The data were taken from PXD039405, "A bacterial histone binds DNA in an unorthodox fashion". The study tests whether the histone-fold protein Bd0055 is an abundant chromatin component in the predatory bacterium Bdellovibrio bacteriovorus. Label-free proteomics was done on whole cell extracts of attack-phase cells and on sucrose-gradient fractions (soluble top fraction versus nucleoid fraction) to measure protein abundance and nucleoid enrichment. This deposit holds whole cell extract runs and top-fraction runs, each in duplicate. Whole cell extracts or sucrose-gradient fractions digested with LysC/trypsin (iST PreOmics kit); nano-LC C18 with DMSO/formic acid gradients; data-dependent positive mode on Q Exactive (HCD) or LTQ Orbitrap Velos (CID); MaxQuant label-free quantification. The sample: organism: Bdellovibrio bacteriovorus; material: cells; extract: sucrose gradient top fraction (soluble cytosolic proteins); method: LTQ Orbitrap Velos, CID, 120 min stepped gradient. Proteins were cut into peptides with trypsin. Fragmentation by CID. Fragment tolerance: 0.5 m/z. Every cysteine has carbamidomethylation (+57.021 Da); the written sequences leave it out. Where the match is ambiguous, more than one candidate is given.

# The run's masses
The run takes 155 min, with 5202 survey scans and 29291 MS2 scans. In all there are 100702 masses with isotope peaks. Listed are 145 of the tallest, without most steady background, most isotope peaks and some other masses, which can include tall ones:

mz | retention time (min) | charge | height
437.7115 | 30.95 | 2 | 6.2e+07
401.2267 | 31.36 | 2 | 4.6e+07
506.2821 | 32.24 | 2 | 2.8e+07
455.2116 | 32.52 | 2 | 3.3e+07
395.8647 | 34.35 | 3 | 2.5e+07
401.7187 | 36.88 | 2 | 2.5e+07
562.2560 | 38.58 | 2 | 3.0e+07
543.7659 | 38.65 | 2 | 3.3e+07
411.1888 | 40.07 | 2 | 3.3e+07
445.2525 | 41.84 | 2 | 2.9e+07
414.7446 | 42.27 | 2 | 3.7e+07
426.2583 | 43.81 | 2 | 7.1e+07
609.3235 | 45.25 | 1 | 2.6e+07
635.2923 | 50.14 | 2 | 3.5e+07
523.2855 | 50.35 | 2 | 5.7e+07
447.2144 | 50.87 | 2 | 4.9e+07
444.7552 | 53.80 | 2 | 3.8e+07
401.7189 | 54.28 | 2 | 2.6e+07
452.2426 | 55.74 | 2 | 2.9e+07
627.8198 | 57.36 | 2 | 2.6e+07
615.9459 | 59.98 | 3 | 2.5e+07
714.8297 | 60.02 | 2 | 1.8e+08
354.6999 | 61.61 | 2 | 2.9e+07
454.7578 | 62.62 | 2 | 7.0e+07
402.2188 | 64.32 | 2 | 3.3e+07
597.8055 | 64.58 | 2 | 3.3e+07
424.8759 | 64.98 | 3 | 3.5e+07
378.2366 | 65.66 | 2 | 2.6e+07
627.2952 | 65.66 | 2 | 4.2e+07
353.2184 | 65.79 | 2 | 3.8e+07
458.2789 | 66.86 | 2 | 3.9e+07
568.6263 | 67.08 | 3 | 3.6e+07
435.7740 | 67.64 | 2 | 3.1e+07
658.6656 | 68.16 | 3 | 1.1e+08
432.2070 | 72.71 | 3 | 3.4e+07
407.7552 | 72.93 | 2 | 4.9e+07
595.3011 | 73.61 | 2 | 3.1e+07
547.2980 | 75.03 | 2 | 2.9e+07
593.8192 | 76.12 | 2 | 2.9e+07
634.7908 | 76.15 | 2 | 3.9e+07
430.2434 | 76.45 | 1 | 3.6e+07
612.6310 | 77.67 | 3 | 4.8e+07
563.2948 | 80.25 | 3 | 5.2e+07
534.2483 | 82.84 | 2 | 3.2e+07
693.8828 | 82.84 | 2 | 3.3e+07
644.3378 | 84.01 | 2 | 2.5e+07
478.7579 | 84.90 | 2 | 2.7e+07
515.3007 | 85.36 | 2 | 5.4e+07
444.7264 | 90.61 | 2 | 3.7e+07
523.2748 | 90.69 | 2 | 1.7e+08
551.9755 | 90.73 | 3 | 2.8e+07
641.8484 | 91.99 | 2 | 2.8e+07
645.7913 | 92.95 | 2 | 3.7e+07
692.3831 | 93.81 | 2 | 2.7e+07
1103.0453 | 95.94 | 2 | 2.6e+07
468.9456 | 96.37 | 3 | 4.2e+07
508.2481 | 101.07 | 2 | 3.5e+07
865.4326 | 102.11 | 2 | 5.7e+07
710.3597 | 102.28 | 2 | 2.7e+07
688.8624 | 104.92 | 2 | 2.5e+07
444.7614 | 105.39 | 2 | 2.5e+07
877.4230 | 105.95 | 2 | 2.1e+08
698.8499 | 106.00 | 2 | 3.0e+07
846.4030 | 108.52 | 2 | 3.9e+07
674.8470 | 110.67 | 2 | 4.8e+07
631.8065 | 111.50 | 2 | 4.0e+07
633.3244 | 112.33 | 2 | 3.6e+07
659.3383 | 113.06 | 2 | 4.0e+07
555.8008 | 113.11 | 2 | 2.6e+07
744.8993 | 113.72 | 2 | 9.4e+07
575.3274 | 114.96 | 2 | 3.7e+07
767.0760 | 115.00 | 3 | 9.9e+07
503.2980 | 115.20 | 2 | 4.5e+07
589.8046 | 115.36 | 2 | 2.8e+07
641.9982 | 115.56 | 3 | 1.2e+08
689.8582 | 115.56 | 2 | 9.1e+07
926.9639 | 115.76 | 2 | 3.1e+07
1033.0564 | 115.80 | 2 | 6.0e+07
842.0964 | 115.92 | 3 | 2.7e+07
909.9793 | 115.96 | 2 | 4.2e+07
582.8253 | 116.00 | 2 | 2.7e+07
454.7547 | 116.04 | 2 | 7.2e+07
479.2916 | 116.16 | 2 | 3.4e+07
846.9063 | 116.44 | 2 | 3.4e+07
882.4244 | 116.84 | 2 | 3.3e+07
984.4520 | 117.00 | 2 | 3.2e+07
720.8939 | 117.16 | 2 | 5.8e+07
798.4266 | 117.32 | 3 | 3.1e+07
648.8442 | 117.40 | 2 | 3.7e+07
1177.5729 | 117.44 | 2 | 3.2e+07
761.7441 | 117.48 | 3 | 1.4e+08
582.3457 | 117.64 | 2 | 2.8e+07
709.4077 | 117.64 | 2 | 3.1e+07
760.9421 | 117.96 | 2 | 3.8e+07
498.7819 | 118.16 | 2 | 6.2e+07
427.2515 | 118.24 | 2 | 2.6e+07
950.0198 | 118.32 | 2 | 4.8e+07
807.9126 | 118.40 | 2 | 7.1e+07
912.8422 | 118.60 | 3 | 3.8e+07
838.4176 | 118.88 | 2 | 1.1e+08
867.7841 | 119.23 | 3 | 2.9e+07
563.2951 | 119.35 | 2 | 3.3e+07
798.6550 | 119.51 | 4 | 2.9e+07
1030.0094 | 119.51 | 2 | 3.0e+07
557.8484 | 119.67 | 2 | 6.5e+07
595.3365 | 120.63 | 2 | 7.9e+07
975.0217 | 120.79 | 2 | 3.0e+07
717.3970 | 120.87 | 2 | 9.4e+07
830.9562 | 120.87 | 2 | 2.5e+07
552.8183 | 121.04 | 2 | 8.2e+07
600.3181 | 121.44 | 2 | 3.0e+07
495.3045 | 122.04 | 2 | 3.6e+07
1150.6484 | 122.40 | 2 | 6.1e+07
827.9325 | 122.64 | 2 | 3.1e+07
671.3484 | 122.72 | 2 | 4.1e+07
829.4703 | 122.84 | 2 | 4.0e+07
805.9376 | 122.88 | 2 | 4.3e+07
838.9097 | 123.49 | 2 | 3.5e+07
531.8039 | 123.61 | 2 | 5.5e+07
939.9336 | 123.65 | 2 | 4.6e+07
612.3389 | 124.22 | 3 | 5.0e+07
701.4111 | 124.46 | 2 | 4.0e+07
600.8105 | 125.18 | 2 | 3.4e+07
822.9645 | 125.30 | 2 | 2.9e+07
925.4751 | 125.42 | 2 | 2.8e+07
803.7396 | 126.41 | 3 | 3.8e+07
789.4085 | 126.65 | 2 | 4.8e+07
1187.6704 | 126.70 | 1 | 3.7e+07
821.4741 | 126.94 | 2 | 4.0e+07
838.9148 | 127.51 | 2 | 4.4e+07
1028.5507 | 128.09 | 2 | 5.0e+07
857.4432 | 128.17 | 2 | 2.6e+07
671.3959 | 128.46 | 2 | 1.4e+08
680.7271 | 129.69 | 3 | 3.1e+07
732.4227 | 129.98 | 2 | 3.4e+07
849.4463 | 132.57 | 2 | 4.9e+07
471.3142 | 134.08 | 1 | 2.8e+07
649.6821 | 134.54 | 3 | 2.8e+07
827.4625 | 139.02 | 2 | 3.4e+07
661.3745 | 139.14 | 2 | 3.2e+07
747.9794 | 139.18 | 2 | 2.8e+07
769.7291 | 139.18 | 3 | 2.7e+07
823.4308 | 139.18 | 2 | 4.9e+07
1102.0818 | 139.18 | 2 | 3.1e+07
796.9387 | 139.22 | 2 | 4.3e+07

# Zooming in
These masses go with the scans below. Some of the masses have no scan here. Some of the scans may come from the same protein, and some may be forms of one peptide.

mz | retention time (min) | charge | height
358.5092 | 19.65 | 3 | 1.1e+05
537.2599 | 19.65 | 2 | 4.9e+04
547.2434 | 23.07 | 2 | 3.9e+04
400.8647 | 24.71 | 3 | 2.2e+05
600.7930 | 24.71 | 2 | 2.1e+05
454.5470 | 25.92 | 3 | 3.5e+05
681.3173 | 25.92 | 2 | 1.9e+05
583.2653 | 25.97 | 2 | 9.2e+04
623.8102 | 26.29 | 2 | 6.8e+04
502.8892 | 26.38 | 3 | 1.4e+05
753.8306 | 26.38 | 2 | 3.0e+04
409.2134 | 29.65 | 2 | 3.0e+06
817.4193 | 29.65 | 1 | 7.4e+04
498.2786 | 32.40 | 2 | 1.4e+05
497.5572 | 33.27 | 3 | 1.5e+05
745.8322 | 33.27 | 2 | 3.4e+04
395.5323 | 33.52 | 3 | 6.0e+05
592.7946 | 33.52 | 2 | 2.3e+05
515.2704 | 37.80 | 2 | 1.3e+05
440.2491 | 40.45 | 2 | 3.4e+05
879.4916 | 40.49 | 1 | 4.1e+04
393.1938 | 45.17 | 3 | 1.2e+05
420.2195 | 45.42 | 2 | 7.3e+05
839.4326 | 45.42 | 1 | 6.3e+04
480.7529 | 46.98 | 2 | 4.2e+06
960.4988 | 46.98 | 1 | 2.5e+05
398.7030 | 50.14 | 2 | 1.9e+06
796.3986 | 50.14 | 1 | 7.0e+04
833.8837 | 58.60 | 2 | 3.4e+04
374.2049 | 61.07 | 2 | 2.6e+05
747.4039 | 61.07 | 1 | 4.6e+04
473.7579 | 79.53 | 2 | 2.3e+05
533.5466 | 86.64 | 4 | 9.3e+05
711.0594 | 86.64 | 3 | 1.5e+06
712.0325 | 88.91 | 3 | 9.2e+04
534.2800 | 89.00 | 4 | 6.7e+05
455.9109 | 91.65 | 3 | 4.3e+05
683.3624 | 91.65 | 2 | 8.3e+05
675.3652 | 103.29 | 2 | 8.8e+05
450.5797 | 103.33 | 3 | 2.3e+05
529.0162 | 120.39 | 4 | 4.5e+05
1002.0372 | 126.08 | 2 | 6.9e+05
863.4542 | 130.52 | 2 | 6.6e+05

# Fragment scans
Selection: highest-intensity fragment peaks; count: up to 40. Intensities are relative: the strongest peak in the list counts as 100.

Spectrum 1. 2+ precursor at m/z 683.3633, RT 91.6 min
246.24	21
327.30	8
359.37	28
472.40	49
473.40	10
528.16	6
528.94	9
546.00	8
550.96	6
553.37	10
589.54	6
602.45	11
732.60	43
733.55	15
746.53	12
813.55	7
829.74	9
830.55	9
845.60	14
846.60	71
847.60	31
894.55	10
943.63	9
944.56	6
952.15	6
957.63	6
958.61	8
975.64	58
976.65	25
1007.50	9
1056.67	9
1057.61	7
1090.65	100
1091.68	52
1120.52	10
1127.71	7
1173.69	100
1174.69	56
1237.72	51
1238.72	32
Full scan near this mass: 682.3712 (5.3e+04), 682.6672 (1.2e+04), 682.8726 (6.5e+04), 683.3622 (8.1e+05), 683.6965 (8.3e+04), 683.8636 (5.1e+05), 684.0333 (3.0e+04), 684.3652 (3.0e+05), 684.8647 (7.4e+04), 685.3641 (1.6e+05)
Candidate: KM(ox)DENFLLIAR
ID confidence: 99%
Close rivals: none
Ions assigned: 1090.65 y9, 1173.69 b10-H2O, 846.60 y7, 975.64 y8, 1174.69 b10-H2O isotope, 1091.68 y9 isotope, 1237.72 y10, 472.40 y4, 732.60 y6, 1238.72 y10 isotope, 847.60 y7 isotope, 359.37 y3, 976.65 y8 isotope, 246.24 y2, 733.55 y6 isotope, 1120.52 b9, 473.40 y4 isotope, 894.55 b7, 1007.50 b8, 958.61 y8-NH3, 546.00 y9^2+, 957.63 y8-H2O

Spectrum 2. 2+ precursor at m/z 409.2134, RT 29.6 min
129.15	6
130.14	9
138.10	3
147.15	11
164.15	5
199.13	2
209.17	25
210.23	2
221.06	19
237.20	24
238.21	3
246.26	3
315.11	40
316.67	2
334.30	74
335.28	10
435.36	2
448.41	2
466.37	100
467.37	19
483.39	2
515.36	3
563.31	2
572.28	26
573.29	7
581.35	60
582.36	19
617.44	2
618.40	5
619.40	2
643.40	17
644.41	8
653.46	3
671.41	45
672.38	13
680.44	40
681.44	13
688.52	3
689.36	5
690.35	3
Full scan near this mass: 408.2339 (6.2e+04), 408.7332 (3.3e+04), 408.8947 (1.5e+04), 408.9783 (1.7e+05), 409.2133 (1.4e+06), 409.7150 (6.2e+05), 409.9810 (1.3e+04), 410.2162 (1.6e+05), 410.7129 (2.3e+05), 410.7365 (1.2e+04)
Candidate: HVDYGVK
ID confidence: 99%
Close rivals: none
Ions assigned: 466.37 y4, 334.30 b3-H2O, 581.35 y5, 671.41 b6, 680.44 y6, 572.28 b5, 209.17 a2, 237.20 b2, 582.36 y5 isotope, 467.37 y4 isotope, 643.40 a6, 681.44 y6 isotope, 672.38 b6 isotope, 147.15 y1, 130.14 y1-NH3, 573.29 b5 isotope, 129.15 y1-H2O, 515.36 b4, 246.26 y2, 653.46 b6-H2O, 448.41 y4-H2O, 563.31 y5-H2O

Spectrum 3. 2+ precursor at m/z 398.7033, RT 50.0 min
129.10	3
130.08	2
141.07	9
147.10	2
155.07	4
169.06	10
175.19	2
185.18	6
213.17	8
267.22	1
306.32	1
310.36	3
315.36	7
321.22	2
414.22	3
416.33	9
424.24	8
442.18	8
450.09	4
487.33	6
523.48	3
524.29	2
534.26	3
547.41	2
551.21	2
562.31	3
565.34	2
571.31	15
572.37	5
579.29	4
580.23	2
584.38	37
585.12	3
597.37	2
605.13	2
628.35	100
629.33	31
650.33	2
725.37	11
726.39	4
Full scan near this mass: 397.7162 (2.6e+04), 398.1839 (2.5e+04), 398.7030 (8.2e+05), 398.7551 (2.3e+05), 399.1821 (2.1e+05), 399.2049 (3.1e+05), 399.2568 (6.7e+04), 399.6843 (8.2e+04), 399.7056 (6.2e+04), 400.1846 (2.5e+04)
Candidate: APGFNYK
ID confidence: 99%
Close rivals: none
Ions assigned: 628.35 y5, 629.33 y5 isotope, 571.31 y4, 725.37 y6, 169.06 b2, 141.07 a2, 424.24 y3, 487.33 b5, 572.37 y4 isotope, 726.39 y6 isotope, 129.10 y1-H2O, 147.10 y1, 650.33 b6

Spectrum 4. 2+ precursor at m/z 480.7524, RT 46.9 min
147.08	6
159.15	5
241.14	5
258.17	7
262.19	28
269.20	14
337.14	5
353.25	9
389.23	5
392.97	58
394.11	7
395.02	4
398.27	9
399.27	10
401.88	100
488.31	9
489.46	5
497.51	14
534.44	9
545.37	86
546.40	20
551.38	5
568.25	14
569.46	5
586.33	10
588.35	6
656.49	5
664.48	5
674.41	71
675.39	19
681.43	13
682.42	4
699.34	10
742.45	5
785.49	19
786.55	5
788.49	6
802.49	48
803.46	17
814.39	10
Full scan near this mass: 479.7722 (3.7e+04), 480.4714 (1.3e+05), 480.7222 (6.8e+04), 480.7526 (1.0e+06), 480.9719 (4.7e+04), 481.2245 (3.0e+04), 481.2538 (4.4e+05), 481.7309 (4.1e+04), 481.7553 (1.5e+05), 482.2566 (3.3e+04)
Candidate: GTQEGLLDK
ID confidence: 99%
Close rivals: none
Ions assigned: 401.88 y7^2+, 545.37 y5, 674.41 y6, 392.97 y7-H2O^2+, 802.49 y7, 262.19 y2, 546.40 y5 isotope, 785.49 y7-NH3, 675.39 y6 isotope, 803.46 y7 isotope, 568.25 b6-H2O, 269.20 b3-H2O, 681.43 b7-H2O, 586.33 b6, 399.27 b4-NH3, 699.34 b7, 814.39 b8, 488.31 y4, 398.27 b4-H2O, 147.08 y1, 656.49 y6-H2O, 786.55 y7-NH3 isotope, 159.15 b2

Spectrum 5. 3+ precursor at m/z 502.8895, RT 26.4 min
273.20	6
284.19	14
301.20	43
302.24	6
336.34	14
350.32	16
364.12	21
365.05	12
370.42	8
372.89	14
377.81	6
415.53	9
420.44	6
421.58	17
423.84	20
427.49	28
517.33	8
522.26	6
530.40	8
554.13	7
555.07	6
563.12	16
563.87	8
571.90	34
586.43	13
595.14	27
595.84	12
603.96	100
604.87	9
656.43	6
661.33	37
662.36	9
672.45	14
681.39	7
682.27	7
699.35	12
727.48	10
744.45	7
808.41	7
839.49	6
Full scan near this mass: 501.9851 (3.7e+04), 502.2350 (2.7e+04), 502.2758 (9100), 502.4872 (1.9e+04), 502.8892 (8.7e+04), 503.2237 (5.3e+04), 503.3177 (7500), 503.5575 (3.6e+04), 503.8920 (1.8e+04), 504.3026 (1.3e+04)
Candidate: YHFNHM(ox)GSANGQK
ID confidence: 99%
Close rivals: none
Ions assigned: 603.96 y11^2+, 301.20 b2, 661.33 y7, 423.84 b6^2+, 350.32 b5^2+, 699.35 b5, 662.36 y7 isotope, 517.33 y5, 530.40 y10^2+, 808.41 y8, 273.20 a2

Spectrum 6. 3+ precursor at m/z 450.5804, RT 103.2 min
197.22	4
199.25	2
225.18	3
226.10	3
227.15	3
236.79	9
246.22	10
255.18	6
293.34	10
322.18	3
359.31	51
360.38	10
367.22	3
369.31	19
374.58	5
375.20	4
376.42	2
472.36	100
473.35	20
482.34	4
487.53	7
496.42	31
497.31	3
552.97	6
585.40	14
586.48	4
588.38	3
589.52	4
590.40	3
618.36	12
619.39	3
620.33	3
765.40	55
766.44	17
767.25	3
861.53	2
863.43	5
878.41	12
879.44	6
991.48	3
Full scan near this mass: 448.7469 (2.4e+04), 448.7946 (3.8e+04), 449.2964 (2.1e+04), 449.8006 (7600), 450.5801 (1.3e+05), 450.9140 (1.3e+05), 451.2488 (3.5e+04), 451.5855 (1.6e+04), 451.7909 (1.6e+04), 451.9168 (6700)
Against scan 1, the neutral mass is about 15.99 Da lighter. The peaks in common include that scan's y2, y3 and y4. Shifted by that mass: that scan's b7 to 878.41, b8 to 991.48.
Candidate: KMDENFLLIAR
ID confidence: 99%
Close rivals: none
Ions assigned: 472.36 y4, 765.40 b6, 359.31 y3, 496.42 b8^2+, 473.35 y4 isotope, 766.44 b6 isotope, 585.40 y5, 878.41 b7, 618.36 b5, 246.22 y2, 360.38 y3 isotope, 293.34 y5^2+, 236.79 y4^2+, 552.97 b9^2+, 879.44 b7 isotope, 586.48 y5 isotope, 375.20 b3, 619.39 b5 isotope, 588.38 b10^2+, 991.48 b8

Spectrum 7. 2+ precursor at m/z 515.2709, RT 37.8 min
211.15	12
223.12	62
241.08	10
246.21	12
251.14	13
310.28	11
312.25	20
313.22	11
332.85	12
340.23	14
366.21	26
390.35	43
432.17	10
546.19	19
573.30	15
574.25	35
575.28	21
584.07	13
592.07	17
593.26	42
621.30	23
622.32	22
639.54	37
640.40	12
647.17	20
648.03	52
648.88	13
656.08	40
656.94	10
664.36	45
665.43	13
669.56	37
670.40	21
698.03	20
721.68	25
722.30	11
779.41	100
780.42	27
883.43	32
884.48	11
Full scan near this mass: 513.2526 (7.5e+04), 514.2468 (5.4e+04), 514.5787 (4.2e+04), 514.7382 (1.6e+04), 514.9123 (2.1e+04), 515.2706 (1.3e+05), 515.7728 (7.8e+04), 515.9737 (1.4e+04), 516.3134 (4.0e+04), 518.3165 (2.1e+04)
Candidate: SYDAHPIVK
ID confidence: 70%
Close rivals: SYDAHPLVK (25%)
Ions assigned, assuming the first: 779.41 y7, 223.12 a2, 664.36 y6, 390.35 y7^2+, 593.26 y5, 574.25 b5, 883.43 b8, 780.42 y7 isotope, 366.21 b3, 546.19 a5, 665.43 y6 isotope, 251.14 b2, 246.21 y2, 332.85 y6^2+, 884.48 b8 isotope

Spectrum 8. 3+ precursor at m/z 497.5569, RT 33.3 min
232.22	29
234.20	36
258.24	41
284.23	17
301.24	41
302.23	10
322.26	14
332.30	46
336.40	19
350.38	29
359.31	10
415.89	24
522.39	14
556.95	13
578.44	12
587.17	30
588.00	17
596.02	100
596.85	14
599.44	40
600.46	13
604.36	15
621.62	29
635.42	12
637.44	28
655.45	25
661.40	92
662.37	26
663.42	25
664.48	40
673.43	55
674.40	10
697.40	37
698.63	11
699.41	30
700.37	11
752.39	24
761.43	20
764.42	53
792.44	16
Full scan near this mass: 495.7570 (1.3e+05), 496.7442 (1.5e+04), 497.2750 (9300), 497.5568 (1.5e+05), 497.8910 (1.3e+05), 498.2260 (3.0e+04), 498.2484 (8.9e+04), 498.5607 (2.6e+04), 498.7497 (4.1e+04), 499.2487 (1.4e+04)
Compared with scan 5, the neutral mass is about 16.00 Da lighter. The peaks in common include scan 5's b2, b5, b5^2+ and y7. Shifted by that mass, divided by the ion's charge: that scan's b6^2+ to 415.89, y8 to 792.44, y10^2+ to 522.39, y11^2+ to 596.02.
Candidate: YHFNHMGSANGQK
ID confidence: 99%
Close rivals: none
Ions assigned: 596.02 y11^2+, 661.40 y7, 332.30 y3, 301.24 b2, 664.48 y12^2+, 699.41 b5, 350.38 b5^2+, 662.37 y7 isotope, 415.89 b6^2+, 792.44 y8, 604.36 y6, 522.39 y10^2+, 700.37 b5 isotope

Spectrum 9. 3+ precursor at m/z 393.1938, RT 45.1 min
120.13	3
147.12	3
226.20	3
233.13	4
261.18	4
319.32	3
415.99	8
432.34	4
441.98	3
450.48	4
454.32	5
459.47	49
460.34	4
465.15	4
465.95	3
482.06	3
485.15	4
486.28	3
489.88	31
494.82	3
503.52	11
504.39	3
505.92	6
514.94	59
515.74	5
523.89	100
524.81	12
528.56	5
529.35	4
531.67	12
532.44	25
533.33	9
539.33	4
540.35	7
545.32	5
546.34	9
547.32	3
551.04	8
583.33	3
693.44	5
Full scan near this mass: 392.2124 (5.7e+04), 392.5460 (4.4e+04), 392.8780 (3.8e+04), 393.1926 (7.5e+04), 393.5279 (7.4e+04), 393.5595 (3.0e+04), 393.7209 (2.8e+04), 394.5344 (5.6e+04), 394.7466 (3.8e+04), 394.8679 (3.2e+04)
Candidate: MESHFGTQIK
ID confidence: 99%
Close rivals: none
Ions assigned: 523.89 y9^2+, 514.94 y9-H2O^2+, 459.47 y8^2+, 546.34 y5, 415.99 y7^2+, 693.44 y6, 485.15 b4, 233.13 a2, 261.18 b2, 547.32 y5 isotope, 120.13 imm. F, 147.12 y1

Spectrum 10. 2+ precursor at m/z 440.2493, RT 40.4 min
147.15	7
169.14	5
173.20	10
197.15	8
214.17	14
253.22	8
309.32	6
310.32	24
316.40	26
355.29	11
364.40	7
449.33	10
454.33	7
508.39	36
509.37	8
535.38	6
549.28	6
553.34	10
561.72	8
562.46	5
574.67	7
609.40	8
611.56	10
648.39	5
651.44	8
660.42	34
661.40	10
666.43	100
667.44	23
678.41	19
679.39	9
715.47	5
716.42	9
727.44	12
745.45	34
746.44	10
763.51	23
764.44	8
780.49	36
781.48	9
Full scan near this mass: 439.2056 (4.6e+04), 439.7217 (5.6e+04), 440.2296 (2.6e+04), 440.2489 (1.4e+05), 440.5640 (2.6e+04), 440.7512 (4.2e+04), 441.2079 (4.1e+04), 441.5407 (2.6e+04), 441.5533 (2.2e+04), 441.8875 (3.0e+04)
Candidate: VNGTVVYK
ID confidence: 99%
Close rivals: none
Ions assigned: 666.43 y6, 780.49 y7, 508.39 y4, 310.32 y2, 763.51 y7-NH3, 667.44 y6 isotope, 214.17 b2, 355.29 b4-NH3, 553.34 b6-NH3, 716.42 b7-NH3, 781.48 y7 isotope, 609.40 y5, 764.44 y7-NH3 isotope, 509.37 y4 isotope, 197.15 b2-NH3, 253.22 b3-H2O, 147.15 y1, 454.33 b5-NH3, 715.47 b7-H2O, 648.39 y6-H2O

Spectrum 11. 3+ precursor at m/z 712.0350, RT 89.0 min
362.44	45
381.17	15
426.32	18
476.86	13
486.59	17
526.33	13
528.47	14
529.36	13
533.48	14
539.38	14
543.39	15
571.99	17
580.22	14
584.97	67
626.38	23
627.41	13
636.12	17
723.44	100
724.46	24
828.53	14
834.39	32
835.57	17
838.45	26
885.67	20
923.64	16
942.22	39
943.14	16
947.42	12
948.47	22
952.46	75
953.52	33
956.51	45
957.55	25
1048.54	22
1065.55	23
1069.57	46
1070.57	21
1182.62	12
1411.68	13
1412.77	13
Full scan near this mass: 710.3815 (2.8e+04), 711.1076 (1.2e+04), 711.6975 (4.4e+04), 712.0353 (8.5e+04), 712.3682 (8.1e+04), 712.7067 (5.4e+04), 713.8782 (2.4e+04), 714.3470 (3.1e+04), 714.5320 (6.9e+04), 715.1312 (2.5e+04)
Candidate: IDRGEGSLGALINDPSIHNR
ID confidence: 99%
Close rivals: none
Ions assigned: 723.44 y6, 952.46 y8, 1069.57 b11, 956.51 b10, 362.44 y6^2+, 838.45 y7, 957.55 b10 isotope, 724.46 y6 isotope, 1065.55 y9, 626.38 y5, 1048.54 y9-NH3, 1070.57 b11 isotope, 426.32 y3, 636.12 y18^3+, 923.64 b18^2+, 828.53 b8, 533.48 y9^2+, 539.38 y4, 1412.77 b14 isotope, 1411.68 b14, 526.33 b11-H2O^2+, 476.86 y8^2+, 1182.62 b12

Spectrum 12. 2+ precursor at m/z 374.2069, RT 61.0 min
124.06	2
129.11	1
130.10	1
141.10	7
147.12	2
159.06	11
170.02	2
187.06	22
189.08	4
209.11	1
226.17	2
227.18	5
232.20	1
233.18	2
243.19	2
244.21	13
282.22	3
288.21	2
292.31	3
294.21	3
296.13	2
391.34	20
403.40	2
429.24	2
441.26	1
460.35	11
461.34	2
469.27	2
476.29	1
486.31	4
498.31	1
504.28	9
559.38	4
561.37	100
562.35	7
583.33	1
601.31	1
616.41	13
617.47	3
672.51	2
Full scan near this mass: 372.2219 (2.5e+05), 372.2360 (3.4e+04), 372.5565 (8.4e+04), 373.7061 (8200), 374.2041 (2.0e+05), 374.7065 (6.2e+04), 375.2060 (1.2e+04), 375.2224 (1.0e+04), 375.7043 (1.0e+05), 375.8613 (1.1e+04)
Candidate: GEGLFPK
ID confidence: 99%
Close rivals: none
Ions assigned: 561.37 y5, 187.06 b2, 391.34 y3, 244.21 y2 or b3, 159.06 a2, 504.28 b5 or y4, 562.35 y5 isotope, 227.18 y2-NH3, 147.12 y1, 672.51 y6-H2O

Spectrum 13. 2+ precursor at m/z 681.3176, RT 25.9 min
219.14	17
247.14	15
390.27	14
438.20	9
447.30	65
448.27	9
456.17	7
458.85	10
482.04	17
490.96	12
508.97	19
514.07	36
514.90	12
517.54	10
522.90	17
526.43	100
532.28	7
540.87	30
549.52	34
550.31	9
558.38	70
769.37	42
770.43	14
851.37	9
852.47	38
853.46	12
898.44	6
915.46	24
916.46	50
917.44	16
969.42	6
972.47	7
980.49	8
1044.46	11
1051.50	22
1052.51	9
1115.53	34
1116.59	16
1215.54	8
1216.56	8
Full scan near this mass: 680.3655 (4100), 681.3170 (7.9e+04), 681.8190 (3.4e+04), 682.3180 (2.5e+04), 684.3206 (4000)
Candidate: FVAQM(ox)NAHGGGEK
ID confidence: 99%
Close rivals: none
Ions assigned: 558.38 y11^2+, 447.30 y5, 916.46 y9, 769.37 y8, 1115.53 y11, 549.52 y11-H2O^2+, 915.46 b8, 522.90 y10^2+, 219.14 a2, 1116.59 y11 isotope, 917.44 y9 isotope, 247.14 b2, 770.43 y8 isotope, 390.27 y4, 1044.46 y10, 458.85 y9^2+, 448.27 y5 isotope, 1215.54 b12, 1216.56 b12 isotope, 972.47 b9

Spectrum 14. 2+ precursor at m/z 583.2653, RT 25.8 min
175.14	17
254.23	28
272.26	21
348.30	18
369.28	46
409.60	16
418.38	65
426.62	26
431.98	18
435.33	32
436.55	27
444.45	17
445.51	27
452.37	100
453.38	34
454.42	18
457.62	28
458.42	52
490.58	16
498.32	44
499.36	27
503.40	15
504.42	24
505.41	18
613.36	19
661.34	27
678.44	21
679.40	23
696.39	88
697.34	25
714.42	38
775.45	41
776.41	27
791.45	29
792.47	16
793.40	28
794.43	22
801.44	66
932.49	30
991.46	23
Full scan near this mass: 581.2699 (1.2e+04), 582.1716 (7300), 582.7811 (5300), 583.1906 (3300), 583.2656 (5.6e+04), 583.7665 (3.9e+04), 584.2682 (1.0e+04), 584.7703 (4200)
Candidate: unassigned

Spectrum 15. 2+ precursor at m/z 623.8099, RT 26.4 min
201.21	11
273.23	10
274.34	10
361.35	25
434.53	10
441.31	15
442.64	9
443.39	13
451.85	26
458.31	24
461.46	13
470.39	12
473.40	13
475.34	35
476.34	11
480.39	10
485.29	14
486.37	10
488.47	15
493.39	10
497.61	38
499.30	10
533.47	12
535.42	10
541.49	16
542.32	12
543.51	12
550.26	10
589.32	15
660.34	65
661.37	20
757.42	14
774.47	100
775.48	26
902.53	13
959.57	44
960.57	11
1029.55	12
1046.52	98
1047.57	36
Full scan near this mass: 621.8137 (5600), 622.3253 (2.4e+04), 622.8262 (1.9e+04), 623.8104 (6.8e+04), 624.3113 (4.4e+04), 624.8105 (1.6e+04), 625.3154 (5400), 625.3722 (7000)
Candidate: TVSGQNANNSVR
ID confidence: 99%
Close rivals: none
Ions assigned: 774.47 y7, 1046.52 y10, 660.34 y6, 959.57 y9, 1047.57 y10 isotope, 475.34 y4, 451.85 y8^2+, 775.48 y7 isotope, 361.35 y3, 458.31 y4-NH3, 661.37 y6 isotope, 589.32 y5, 757.42 y7-NH3, 902.53 y8, 473.40 b5, 1029.55 y10-NH3, 476.34 y4 isotope, 960.57 y9 isotope, 201.21 b2, 480.39 y9^2+, 274.34 y2

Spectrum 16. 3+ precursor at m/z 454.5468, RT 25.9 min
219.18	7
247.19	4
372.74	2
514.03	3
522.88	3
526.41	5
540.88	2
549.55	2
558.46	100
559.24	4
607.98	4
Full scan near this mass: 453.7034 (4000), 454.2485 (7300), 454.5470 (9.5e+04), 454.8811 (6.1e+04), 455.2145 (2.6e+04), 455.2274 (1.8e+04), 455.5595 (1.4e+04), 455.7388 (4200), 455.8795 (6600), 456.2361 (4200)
The same neutral mass as scan 13, in a different charge state and at about the same time. The peaks in common include that scan's b2, y10^2+ and y11^2+.
Candidate: FVAQM(ox)NAHGGGEK
ID confidence: 90%
Close rivals: none
Ions assigned: 558.46 y11^2+, 607.98 y12^2+, 247.19 b2, 522.88 y10^2+

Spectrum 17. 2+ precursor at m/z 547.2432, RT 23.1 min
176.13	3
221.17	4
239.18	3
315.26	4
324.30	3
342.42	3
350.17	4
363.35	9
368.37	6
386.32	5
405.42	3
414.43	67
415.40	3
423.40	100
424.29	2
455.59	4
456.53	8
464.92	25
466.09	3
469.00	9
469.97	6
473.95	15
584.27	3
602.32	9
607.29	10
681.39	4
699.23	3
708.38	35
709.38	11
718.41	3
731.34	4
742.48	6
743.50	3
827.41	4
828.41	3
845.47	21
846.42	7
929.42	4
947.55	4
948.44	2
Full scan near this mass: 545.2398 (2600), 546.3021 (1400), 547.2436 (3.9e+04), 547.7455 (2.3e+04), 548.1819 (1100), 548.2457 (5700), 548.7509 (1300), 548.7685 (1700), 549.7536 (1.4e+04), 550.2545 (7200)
Candidate: FTHTDESEK
ID confidence: 99%
Close rivals: none
Ions assigned: 423.40 y7^2+, 414.43 y7-H2O^2+, 708.38 y6, 464.92 y8-H2O^2+, 845.47 y7, 473.95 y8^2+, 709.38 y6 isotope, 607.29 y5, 363.35 y3, 602.32 b5, 846.42 y7 isotope, 368.37 b3-H2O, 386.32 b3, 221.17 a2, 731.34 b6, 947.55 b8, 827.41 y7-H2O, 584.27 b5-H2O, 948.44 b8 isotope

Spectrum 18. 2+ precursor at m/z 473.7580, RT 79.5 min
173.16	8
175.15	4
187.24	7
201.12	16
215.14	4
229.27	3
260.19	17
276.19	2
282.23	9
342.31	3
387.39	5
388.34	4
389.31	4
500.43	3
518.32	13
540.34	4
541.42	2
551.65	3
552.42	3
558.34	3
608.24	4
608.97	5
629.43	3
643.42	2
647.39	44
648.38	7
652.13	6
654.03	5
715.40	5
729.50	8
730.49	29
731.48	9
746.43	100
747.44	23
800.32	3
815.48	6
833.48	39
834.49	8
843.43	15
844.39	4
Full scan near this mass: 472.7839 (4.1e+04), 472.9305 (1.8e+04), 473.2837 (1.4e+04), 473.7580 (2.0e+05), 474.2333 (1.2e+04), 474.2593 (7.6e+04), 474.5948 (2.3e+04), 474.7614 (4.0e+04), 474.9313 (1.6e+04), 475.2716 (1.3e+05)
Candidate: LSVEELEK
ID confidence: 99%
Close rivals: none
Ions assigned: 746.43 y6, 647.39 y5, 833.48 y7, 747.44 y6 isotope, 201.12 b2, 518.32 y4, 282.23 b3-H2O, 729.50 y6-NH3, 834.49 y7 isotope, 173.16 a2, 648.38 y5 isotope, 815.48 y7-H2O, 389.31 y3, 540.34 b5-H2O, 558.34 b5, 800.32 b7, 629.43 y5-H2O, 276.19 y2, 643.42 a6

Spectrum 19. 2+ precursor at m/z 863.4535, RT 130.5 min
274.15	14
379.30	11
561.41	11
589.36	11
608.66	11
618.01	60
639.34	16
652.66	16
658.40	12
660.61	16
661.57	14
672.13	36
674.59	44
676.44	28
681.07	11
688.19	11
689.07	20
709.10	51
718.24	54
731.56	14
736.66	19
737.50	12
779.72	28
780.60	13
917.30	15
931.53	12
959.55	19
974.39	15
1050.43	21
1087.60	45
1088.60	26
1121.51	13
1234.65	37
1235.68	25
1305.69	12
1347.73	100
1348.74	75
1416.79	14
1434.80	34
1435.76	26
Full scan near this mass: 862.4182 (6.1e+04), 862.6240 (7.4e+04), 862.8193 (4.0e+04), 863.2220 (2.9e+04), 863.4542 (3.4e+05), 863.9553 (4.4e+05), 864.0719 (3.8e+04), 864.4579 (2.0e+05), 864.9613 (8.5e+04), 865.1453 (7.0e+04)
Candidate: unidentified

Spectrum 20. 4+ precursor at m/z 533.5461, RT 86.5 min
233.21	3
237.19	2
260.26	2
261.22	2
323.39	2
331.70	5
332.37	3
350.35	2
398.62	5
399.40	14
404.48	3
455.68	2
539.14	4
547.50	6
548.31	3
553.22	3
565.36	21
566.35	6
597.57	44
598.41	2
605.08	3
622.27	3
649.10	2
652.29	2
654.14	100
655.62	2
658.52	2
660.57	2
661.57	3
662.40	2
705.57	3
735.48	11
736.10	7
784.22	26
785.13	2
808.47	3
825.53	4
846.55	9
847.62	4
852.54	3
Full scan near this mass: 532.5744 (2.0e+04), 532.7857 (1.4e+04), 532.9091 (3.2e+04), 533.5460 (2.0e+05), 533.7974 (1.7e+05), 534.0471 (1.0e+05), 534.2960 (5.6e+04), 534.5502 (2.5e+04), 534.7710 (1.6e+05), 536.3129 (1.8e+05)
Candidate: VHLSQPYIVQHNDQLLVK
ID confidence: 99%
Close rivals: none
Ions assigned: 654.14 y11^2+, 597.57 y10^2+, 784.22 y13^2+, 565.36 b5, 735.48 y12^2+, 566.35 b5 isotope, 825.53 b7, 808.47 b7-NH3, 350.35 b3, 237.19 b2

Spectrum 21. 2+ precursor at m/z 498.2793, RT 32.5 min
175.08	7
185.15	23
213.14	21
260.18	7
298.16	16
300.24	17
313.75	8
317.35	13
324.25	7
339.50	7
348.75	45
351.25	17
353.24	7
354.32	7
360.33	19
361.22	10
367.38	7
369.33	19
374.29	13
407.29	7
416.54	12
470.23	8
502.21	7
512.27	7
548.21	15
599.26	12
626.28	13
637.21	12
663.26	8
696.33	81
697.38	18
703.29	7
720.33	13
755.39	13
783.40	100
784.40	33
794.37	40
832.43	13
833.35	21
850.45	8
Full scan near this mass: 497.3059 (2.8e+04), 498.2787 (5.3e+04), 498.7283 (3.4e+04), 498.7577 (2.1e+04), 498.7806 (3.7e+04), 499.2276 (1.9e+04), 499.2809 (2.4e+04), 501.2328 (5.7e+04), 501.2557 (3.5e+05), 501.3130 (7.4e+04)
Candidate: VLSPESHVK
ID confidence: 95%
Close rivals: none
Ions assigned: 783.40 y7, 696.33 y6, 348.75 y6^2+, 784.40 y7 isotope, 185.15 a2, 213.14 b2, 697.38 y6 isotope, 300.24 b3, 599.26 y5, 470.23 y4

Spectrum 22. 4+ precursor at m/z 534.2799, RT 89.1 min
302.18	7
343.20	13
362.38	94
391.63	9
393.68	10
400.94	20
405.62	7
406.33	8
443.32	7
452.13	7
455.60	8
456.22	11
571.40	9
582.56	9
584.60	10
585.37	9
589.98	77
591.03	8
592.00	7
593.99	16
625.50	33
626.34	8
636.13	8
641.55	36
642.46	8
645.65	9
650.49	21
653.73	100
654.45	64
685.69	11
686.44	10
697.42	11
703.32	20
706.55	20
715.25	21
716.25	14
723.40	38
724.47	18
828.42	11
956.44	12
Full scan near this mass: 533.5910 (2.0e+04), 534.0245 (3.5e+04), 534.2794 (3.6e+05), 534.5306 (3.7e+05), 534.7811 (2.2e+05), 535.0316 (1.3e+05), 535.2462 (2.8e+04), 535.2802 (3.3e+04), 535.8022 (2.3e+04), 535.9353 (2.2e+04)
The same neutral mass as scan 11, in a different charge state and at about the same time. Shared peaks include scan 11's b8, b10, y6, y6^2+ and y18^3+.
Candidate: IDRGEGSLGALINDPSIHNR
ID confidence: 90%
Close rivals: none
Ions assigned: 653.73 y12^2+, 362.38 y6^2+, 589.98 y10^2+, 723.40 y6, 625.50 y11^2+, 715.25 b7, 706.55 b14^2+, 724.47 y6 isotope, 956.44 b10, 697.42 b14-H2O^2+ or b7-H2O, 828.42 b8, 393.68 y10^3+, 571.40 b5, 636.13 y18^3+, 443.32 b9^2+

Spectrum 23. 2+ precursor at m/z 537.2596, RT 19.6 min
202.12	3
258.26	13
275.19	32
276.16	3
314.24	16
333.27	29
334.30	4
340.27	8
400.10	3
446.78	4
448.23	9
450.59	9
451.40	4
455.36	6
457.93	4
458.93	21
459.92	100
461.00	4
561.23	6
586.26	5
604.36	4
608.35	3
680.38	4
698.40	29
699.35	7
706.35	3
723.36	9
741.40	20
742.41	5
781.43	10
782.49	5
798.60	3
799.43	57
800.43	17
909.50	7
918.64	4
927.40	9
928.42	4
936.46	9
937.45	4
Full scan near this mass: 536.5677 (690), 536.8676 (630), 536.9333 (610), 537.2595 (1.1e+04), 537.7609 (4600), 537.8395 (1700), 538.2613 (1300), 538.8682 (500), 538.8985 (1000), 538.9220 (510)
Candidate: HHTHIDGEK
ID confidence: 99%
Close rivals: none
Ions assigned: 459.92 y8-H2O^2+, 799.43 y7, 275.19 b2, 333.27 y3, 698.40 y6, 741.40 b6, 800.43 y7 isotope, 258.26 y2-H2O, 781.43 y7-H2O, 723.36 b6-H2O, 936.46 y8, 927.40 b8, 448.23 y4, 699.35 y6 isotope, 909.50 b8-H2O, 561.23 y5, 742.41 b6 isotope, 928.42 b8 isotope, 937.45 y8 isotope, 680.38 y6-H2O, 276.16 y2, 608.35 b5-H2O

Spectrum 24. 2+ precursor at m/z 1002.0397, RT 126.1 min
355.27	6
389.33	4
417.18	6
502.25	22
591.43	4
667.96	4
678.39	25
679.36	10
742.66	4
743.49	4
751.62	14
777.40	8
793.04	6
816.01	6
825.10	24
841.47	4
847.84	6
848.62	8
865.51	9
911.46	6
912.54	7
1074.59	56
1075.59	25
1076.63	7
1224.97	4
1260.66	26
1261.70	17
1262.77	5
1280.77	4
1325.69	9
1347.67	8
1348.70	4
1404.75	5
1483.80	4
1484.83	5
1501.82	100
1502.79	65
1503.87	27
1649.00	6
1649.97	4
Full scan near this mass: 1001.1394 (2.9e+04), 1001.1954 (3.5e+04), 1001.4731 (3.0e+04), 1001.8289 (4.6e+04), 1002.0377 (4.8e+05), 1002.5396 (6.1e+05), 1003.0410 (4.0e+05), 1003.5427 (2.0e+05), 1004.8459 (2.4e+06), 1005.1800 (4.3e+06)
Candidate: LLQFPGSWSPLVSMAIEK
ID confidence: 99%
Close rivals: none
Ions assigned: 1501.82 y14, 1502.79 y14 isotope, 1074.59 y10, 1260.66 y11, 1075.59 y10 isotope, 678.39 y6, 825.10 y15^2+, 502.25 b4, 1261.70 y11 isotope, 751.62 y14^2+, 679.36 y6 isotope, 1325.69 b12, 1347.67 y12, 777.40 y7, 912.54 b8-NH3, 911.46 b8-H2O, 816.01 y15-H2O^2+, 355.27 b3, 1649.00 y15, 1404.75 y13, 1484.83 y14-NH3, 1649.97 y15 isotope, 743.49 b7, 591.43 y5, 389.33 y3, 1483.80 y14-H2O, 1348.70 y12 isotope

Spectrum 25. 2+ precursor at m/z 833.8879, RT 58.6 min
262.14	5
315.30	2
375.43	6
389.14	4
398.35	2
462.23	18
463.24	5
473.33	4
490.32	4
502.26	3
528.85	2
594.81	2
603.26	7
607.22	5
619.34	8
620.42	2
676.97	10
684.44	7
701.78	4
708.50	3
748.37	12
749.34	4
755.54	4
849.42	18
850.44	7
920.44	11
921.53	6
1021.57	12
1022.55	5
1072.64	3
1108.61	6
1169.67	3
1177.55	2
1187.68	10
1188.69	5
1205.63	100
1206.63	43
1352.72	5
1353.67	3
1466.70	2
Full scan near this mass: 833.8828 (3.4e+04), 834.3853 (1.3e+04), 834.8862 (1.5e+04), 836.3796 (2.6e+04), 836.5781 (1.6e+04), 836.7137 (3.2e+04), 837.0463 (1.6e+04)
Candidate: TVNM(ox)PSTATEEDISR
ID confidence: 90%
Close rivals: none
Ions assigned: 1205.63 y11, 1206.63 y11 isotope, 849.42 y7, 462.23 b4, 748.37 y6, 1021.57 y9, 920.44 y8, 676.97 y12^2+, 1187.68 y11-H2O, 619.34 y5, 603.26 y11^2+, 850.44 y7 isotope, 375.43 y3, 1108.61 y10, 921.53 y8 isotope, 262.14 y2, 1022.55 y9 isotope, 463.24 b4 isotope, 1188.69 y11-H2O isotope, 1352.72 y12, 490.32 y4, 749.34 y6 isotope, 473.33 y4-NH3, 1353.67 y12 isotope, 502.26 y9-H2O^2+, 1466.70 y13, 620.42 y5 isotope, 1177.55 b11, 315.30 b3

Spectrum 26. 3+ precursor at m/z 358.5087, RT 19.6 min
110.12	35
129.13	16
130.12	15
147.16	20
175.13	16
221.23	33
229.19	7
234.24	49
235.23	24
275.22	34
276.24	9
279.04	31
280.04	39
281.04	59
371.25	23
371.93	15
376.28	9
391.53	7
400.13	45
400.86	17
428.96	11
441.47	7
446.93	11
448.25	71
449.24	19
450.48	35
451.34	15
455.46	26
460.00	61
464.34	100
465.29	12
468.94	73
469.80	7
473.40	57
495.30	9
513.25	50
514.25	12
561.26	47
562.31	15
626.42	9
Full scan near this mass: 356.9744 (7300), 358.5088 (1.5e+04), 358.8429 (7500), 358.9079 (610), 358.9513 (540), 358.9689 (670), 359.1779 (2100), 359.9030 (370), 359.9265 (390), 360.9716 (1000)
The same neutral mass as scan 23, at another charge and at about the same time. Recurring here: that scan's b2, y4 and y5.
Candidate: HHTHIDGEK
ID confidence: 99%
Close rivals: none
Ions assigned: 464.34 b8^2+, 468.94 y8^2+, 448.25 y4, 281.04 y5^2+, 513.25 b4, 561.26 y5, 400.13 y7^2+ or b7^2+, 110.12 imm. H, 275.22 b2, 455.46 b8-H2O^2+, 371.25 b6^2+, 147.16 y1, 449.24 y4 isotope, 129.13 y1-H2O, 562.31 y5 isotope, 514.25 b4 isotope, 376.28 b3, 626.42 b5, 495.30 b4-H2O

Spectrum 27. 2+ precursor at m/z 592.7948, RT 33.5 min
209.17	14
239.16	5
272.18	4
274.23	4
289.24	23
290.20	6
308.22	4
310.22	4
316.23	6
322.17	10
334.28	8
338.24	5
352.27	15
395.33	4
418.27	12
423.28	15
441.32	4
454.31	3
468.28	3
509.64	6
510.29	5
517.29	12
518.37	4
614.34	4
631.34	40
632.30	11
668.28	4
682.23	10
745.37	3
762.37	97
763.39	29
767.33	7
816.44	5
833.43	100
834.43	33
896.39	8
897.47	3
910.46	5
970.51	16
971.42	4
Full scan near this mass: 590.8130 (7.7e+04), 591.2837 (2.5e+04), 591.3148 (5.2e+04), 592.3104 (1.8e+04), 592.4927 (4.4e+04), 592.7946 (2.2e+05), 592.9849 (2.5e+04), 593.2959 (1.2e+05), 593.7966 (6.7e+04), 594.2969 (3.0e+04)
Candidate: ITHAMNVENR
ID confidence: 99%
Close rivals: none
Ions assigned: 833.43 y7, 762.37 y6, 631.34 y5, 834.43 y7 isotope, 763.39 y6 isotope, 289.24 y2, 970.51 y8, 352.27 b3, 423.28 b4, 418.27 y3, 517.29 y4, 632.30 y5 isotope, 334.28 b3-H2O, 896.39 b8, 767.33 b7, 316.23 y5^2+, 816.44 y7-NH3, 971.42 y8 isotope, 668.28 b6, 272.18 y2-NH3, 395.33 a4, 614.34 y5-NH3, 518.37 y4 isotope, 745.37 y6-NH3, 897.47 b8 isotope

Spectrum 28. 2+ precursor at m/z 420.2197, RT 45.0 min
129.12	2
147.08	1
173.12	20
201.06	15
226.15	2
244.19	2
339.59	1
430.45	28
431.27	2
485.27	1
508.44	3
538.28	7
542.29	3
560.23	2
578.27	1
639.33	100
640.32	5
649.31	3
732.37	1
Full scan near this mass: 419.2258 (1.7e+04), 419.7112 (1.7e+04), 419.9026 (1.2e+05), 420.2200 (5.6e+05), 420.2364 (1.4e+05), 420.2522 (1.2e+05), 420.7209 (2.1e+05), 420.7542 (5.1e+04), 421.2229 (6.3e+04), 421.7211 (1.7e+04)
Candidate: TVTFM(ox)PK
ID confidence: 85%
Close rivals: none
Ions assigned: 639.33 y5, 173.12 a2, 201.06 b2, 538.28 y4, 640.32 y5 isotope, 244.19 y2, 129.12 y1-H2O, 226.15 y2-H2O, 578.27 b5-H2O, 147.08 y1

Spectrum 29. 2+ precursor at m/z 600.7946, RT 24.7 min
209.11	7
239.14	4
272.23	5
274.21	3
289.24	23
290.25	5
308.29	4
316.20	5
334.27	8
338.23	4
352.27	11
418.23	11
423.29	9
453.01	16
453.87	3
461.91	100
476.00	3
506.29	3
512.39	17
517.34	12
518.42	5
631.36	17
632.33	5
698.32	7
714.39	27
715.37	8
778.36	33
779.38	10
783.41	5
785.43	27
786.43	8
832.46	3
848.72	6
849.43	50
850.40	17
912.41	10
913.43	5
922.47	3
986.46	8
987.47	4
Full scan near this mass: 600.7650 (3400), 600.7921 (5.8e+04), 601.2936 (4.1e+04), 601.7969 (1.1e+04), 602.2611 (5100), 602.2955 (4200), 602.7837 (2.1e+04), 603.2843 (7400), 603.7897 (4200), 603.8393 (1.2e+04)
Compared with scan 27, the neutral mass is about 16.00 Da heavier. Recurring here: that scan's b3, b4, y2, y3, y4, y5 and y5^2+. Moved by the same mass: scan 27's b7 to 783.41, b8 to 912.41, y6 to 778.36, y7 to 849.43, y8 to 986.46.
Candidate: ITHAM(ox)NVENR
ID confidence: 99%
Close rivals: none
Ions assigned: 849.43 y7, 778.36 y6, 289.24 y2, 850.40 y7 isotope, 631.36 y5, 517.34 y4, 418.23 y3, 352.27 b3, 779.38 y6 isotope, 912.41 b8, 423.29 b4, 334.27 b3-H2O, 986.46 y8, 783.41 b7, 316.20 y5^2+, 518.42 y4 isotope, 913.43 b8 isotope, 272.23 y2-NH3, 632.33 y5 isotope, 987.47 y8 isotope, 832.46 y7-NH3

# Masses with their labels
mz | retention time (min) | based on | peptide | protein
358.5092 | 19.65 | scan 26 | HHTHIDGEK | Acyl-CoA desaturase (Q6MIT0)
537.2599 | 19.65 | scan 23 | HHTHIDGEK | Acyl-CoA desaturase (Q6MIT0)
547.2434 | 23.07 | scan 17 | FTHTDESEK | lolE
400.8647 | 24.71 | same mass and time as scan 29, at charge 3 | ITHAM(ox)NVENR | ABC transporter substrate binding protein (Q6MHX1)
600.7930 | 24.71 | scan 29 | ITHAM(ox)NVENR | ABC transporter substrate binding protein (Q6MHX1)
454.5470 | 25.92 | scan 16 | FVAQM(ox)NAHGGGEK | ABC transporter substrate binding protein (Q6MHX1)
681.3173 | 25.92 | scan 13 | FVAQM(ox)NAHGGGEK | ABC transporter substrate binding protein (Q6MHX1)
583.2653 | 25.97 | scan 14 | unknown | -
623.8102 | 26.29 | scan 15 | TVSGQNANNSVR | nrdJ
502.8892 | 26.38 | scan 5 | YHFNHM(ox)GSANGQK | lolE
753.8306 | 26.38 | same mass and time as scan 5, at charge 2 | YHFNHM(ox)GSANGQK | lolE
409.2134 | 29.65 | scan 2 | HVDYGVK | Uncharacterized conserved (Q6MNZ7)
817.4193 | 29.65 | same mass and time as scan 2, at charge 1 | HVDYGVK | Uncharacterized conserved (Q6MNZ7)
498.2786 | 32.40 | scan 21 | VLSPESHVK | nrdJ
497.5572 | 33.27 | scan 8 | YHFNHMGSANGQK | lolE
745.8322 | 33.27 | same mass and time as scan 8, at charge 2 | YHFNHMGSANGQK | lolE
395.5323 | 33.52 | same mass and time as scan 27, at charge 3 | ITHAMNVENR | ABC transporter substrate binding protein (Q6MHX1)
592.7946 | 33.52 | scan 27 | ITHAMNVENR | ABC transporter substrate binding protein (Q6MHX1)
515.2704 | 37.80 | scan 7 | SYDAHPIVK (I or L uncertain) | Acyl-CoA desaturase (Q6MIT0)
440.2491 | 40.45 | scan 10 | VNGTVVYK | lolE
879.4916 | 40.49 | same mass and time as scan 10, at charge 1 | VNGTVVYK | lolE
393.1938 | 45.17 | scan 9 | MESHFGTQIK | ABC transporter substrate binding protein (Q6MHX1)
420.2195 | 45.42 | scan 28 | TVTFM(ox)PK | glnA
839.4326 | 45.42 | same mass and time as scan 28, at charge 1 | TVTFM(ox)PK | glnA
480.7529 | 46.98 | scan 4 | GTQEGLLDK | Methylisocitrate lyase (Q6MKA5)
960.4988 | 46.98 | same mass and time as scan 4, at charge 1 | GTQEGLLDK | Methylisocitrate lyase (Q6MKA5)
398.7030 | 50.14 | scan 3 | APGFNYK | Uncharacterized conserved (Q6MNZ7)
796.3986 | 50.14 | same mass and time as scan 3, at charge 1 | APGFNYK | Uncharacterized conserved (Q6MNZ7)
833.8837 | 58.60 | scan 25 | TVNM(ox)PSTATEEDISR | nrdJ
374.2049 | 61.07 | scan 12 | GEGLFPK | lolE
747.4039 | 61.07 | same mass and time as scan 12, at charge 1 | GEGLFPK | lolE
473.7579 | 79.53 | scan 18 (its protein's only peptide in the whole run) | LSVEELEK | lta (rests on one peptide)
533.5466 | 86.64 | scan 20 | VHLSQPYIVQHNDQLLVK | Uncharacterized conserved (Q6MNZ7)
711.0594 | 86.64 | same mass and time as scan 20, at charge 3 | VHLSQPYIVQHNDQLLVK | Uncharacterized conserved (Q6MNZ7)
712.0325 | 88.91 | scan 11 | IDRGEGSLGALINDPSIHNR | ABC transporter substrate binding protein (Q6MHX1)
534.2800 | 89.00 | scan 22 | IDRGEGSLGALINDPSIHNR | ABC transporter substrate binding protein (Q6MHX1)
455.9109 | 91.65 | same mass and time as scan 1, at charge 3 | KM(ox)DENFLLIAR | Methylisocitrate lyase (Q6MKA5)
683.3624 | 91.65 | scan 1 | KM(ox)DENFLLIAR | Methylisocitrate lyase (Q6MKA5)
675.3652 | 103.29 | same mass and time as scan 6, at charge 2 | KMDENFLLIAR | Methylisocitrate lyase (Q6MKA5)
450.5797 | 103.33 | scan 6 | KMDENFLLIAR | Methylisocitrate lyase (Q6MKA5)
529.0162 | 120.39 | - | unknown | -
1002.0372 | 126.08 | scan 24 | LLQFPGSWSPLVSMAIEK | a variant or close relative of Methylisocitrate lyase (Q6MKA5)
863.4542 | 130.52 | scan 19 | unknown | -

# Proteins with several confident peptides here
- Scans 1, 4, 6 and 24: 3 peptides of Methylisocitrate lyase (Bd2502, Q6MKA5) or of its close relatives.
- Scans 2, 3 and 20: 3 peptides of Uncharacterized conserved (Bd1075, Q6MNZ7). These scans cover residues 231-237, 255-272 and 282-288 of its 332 residues.
- Scans 5, 8, 10, 12 and 17: 4 peptides of ABC-type transporter involved in lipoprotein release (lolE, Q6MIL7). These scans cover residues 139-151, 189-196, 209-217 and 255-261 of its 264 residues.
- Scans 7, 23 and 26: 2 peptides of Acyl-CoA desaturase (Bd3068, Q6MIT0). These scans cover residues 65-73 and 98-106 of its 368 residues.
- Scans 9, 11, 13, 16, 22, 27 and 29: 4 peptides of ABC transporter substrate binding protein (Bd3413, Q6MHX1). These scans cover residues 1-10, 163-172, 197-209 and 224-243 of its 271 residues.
- Scans 15, 21 and 25: 3 peptides of Vitamin B12-dependent ribonucleotide reductase (nrdJ, Q6MNP6). These scans cover residues 293-304, 653-661 and 677-691 of its 764 residues.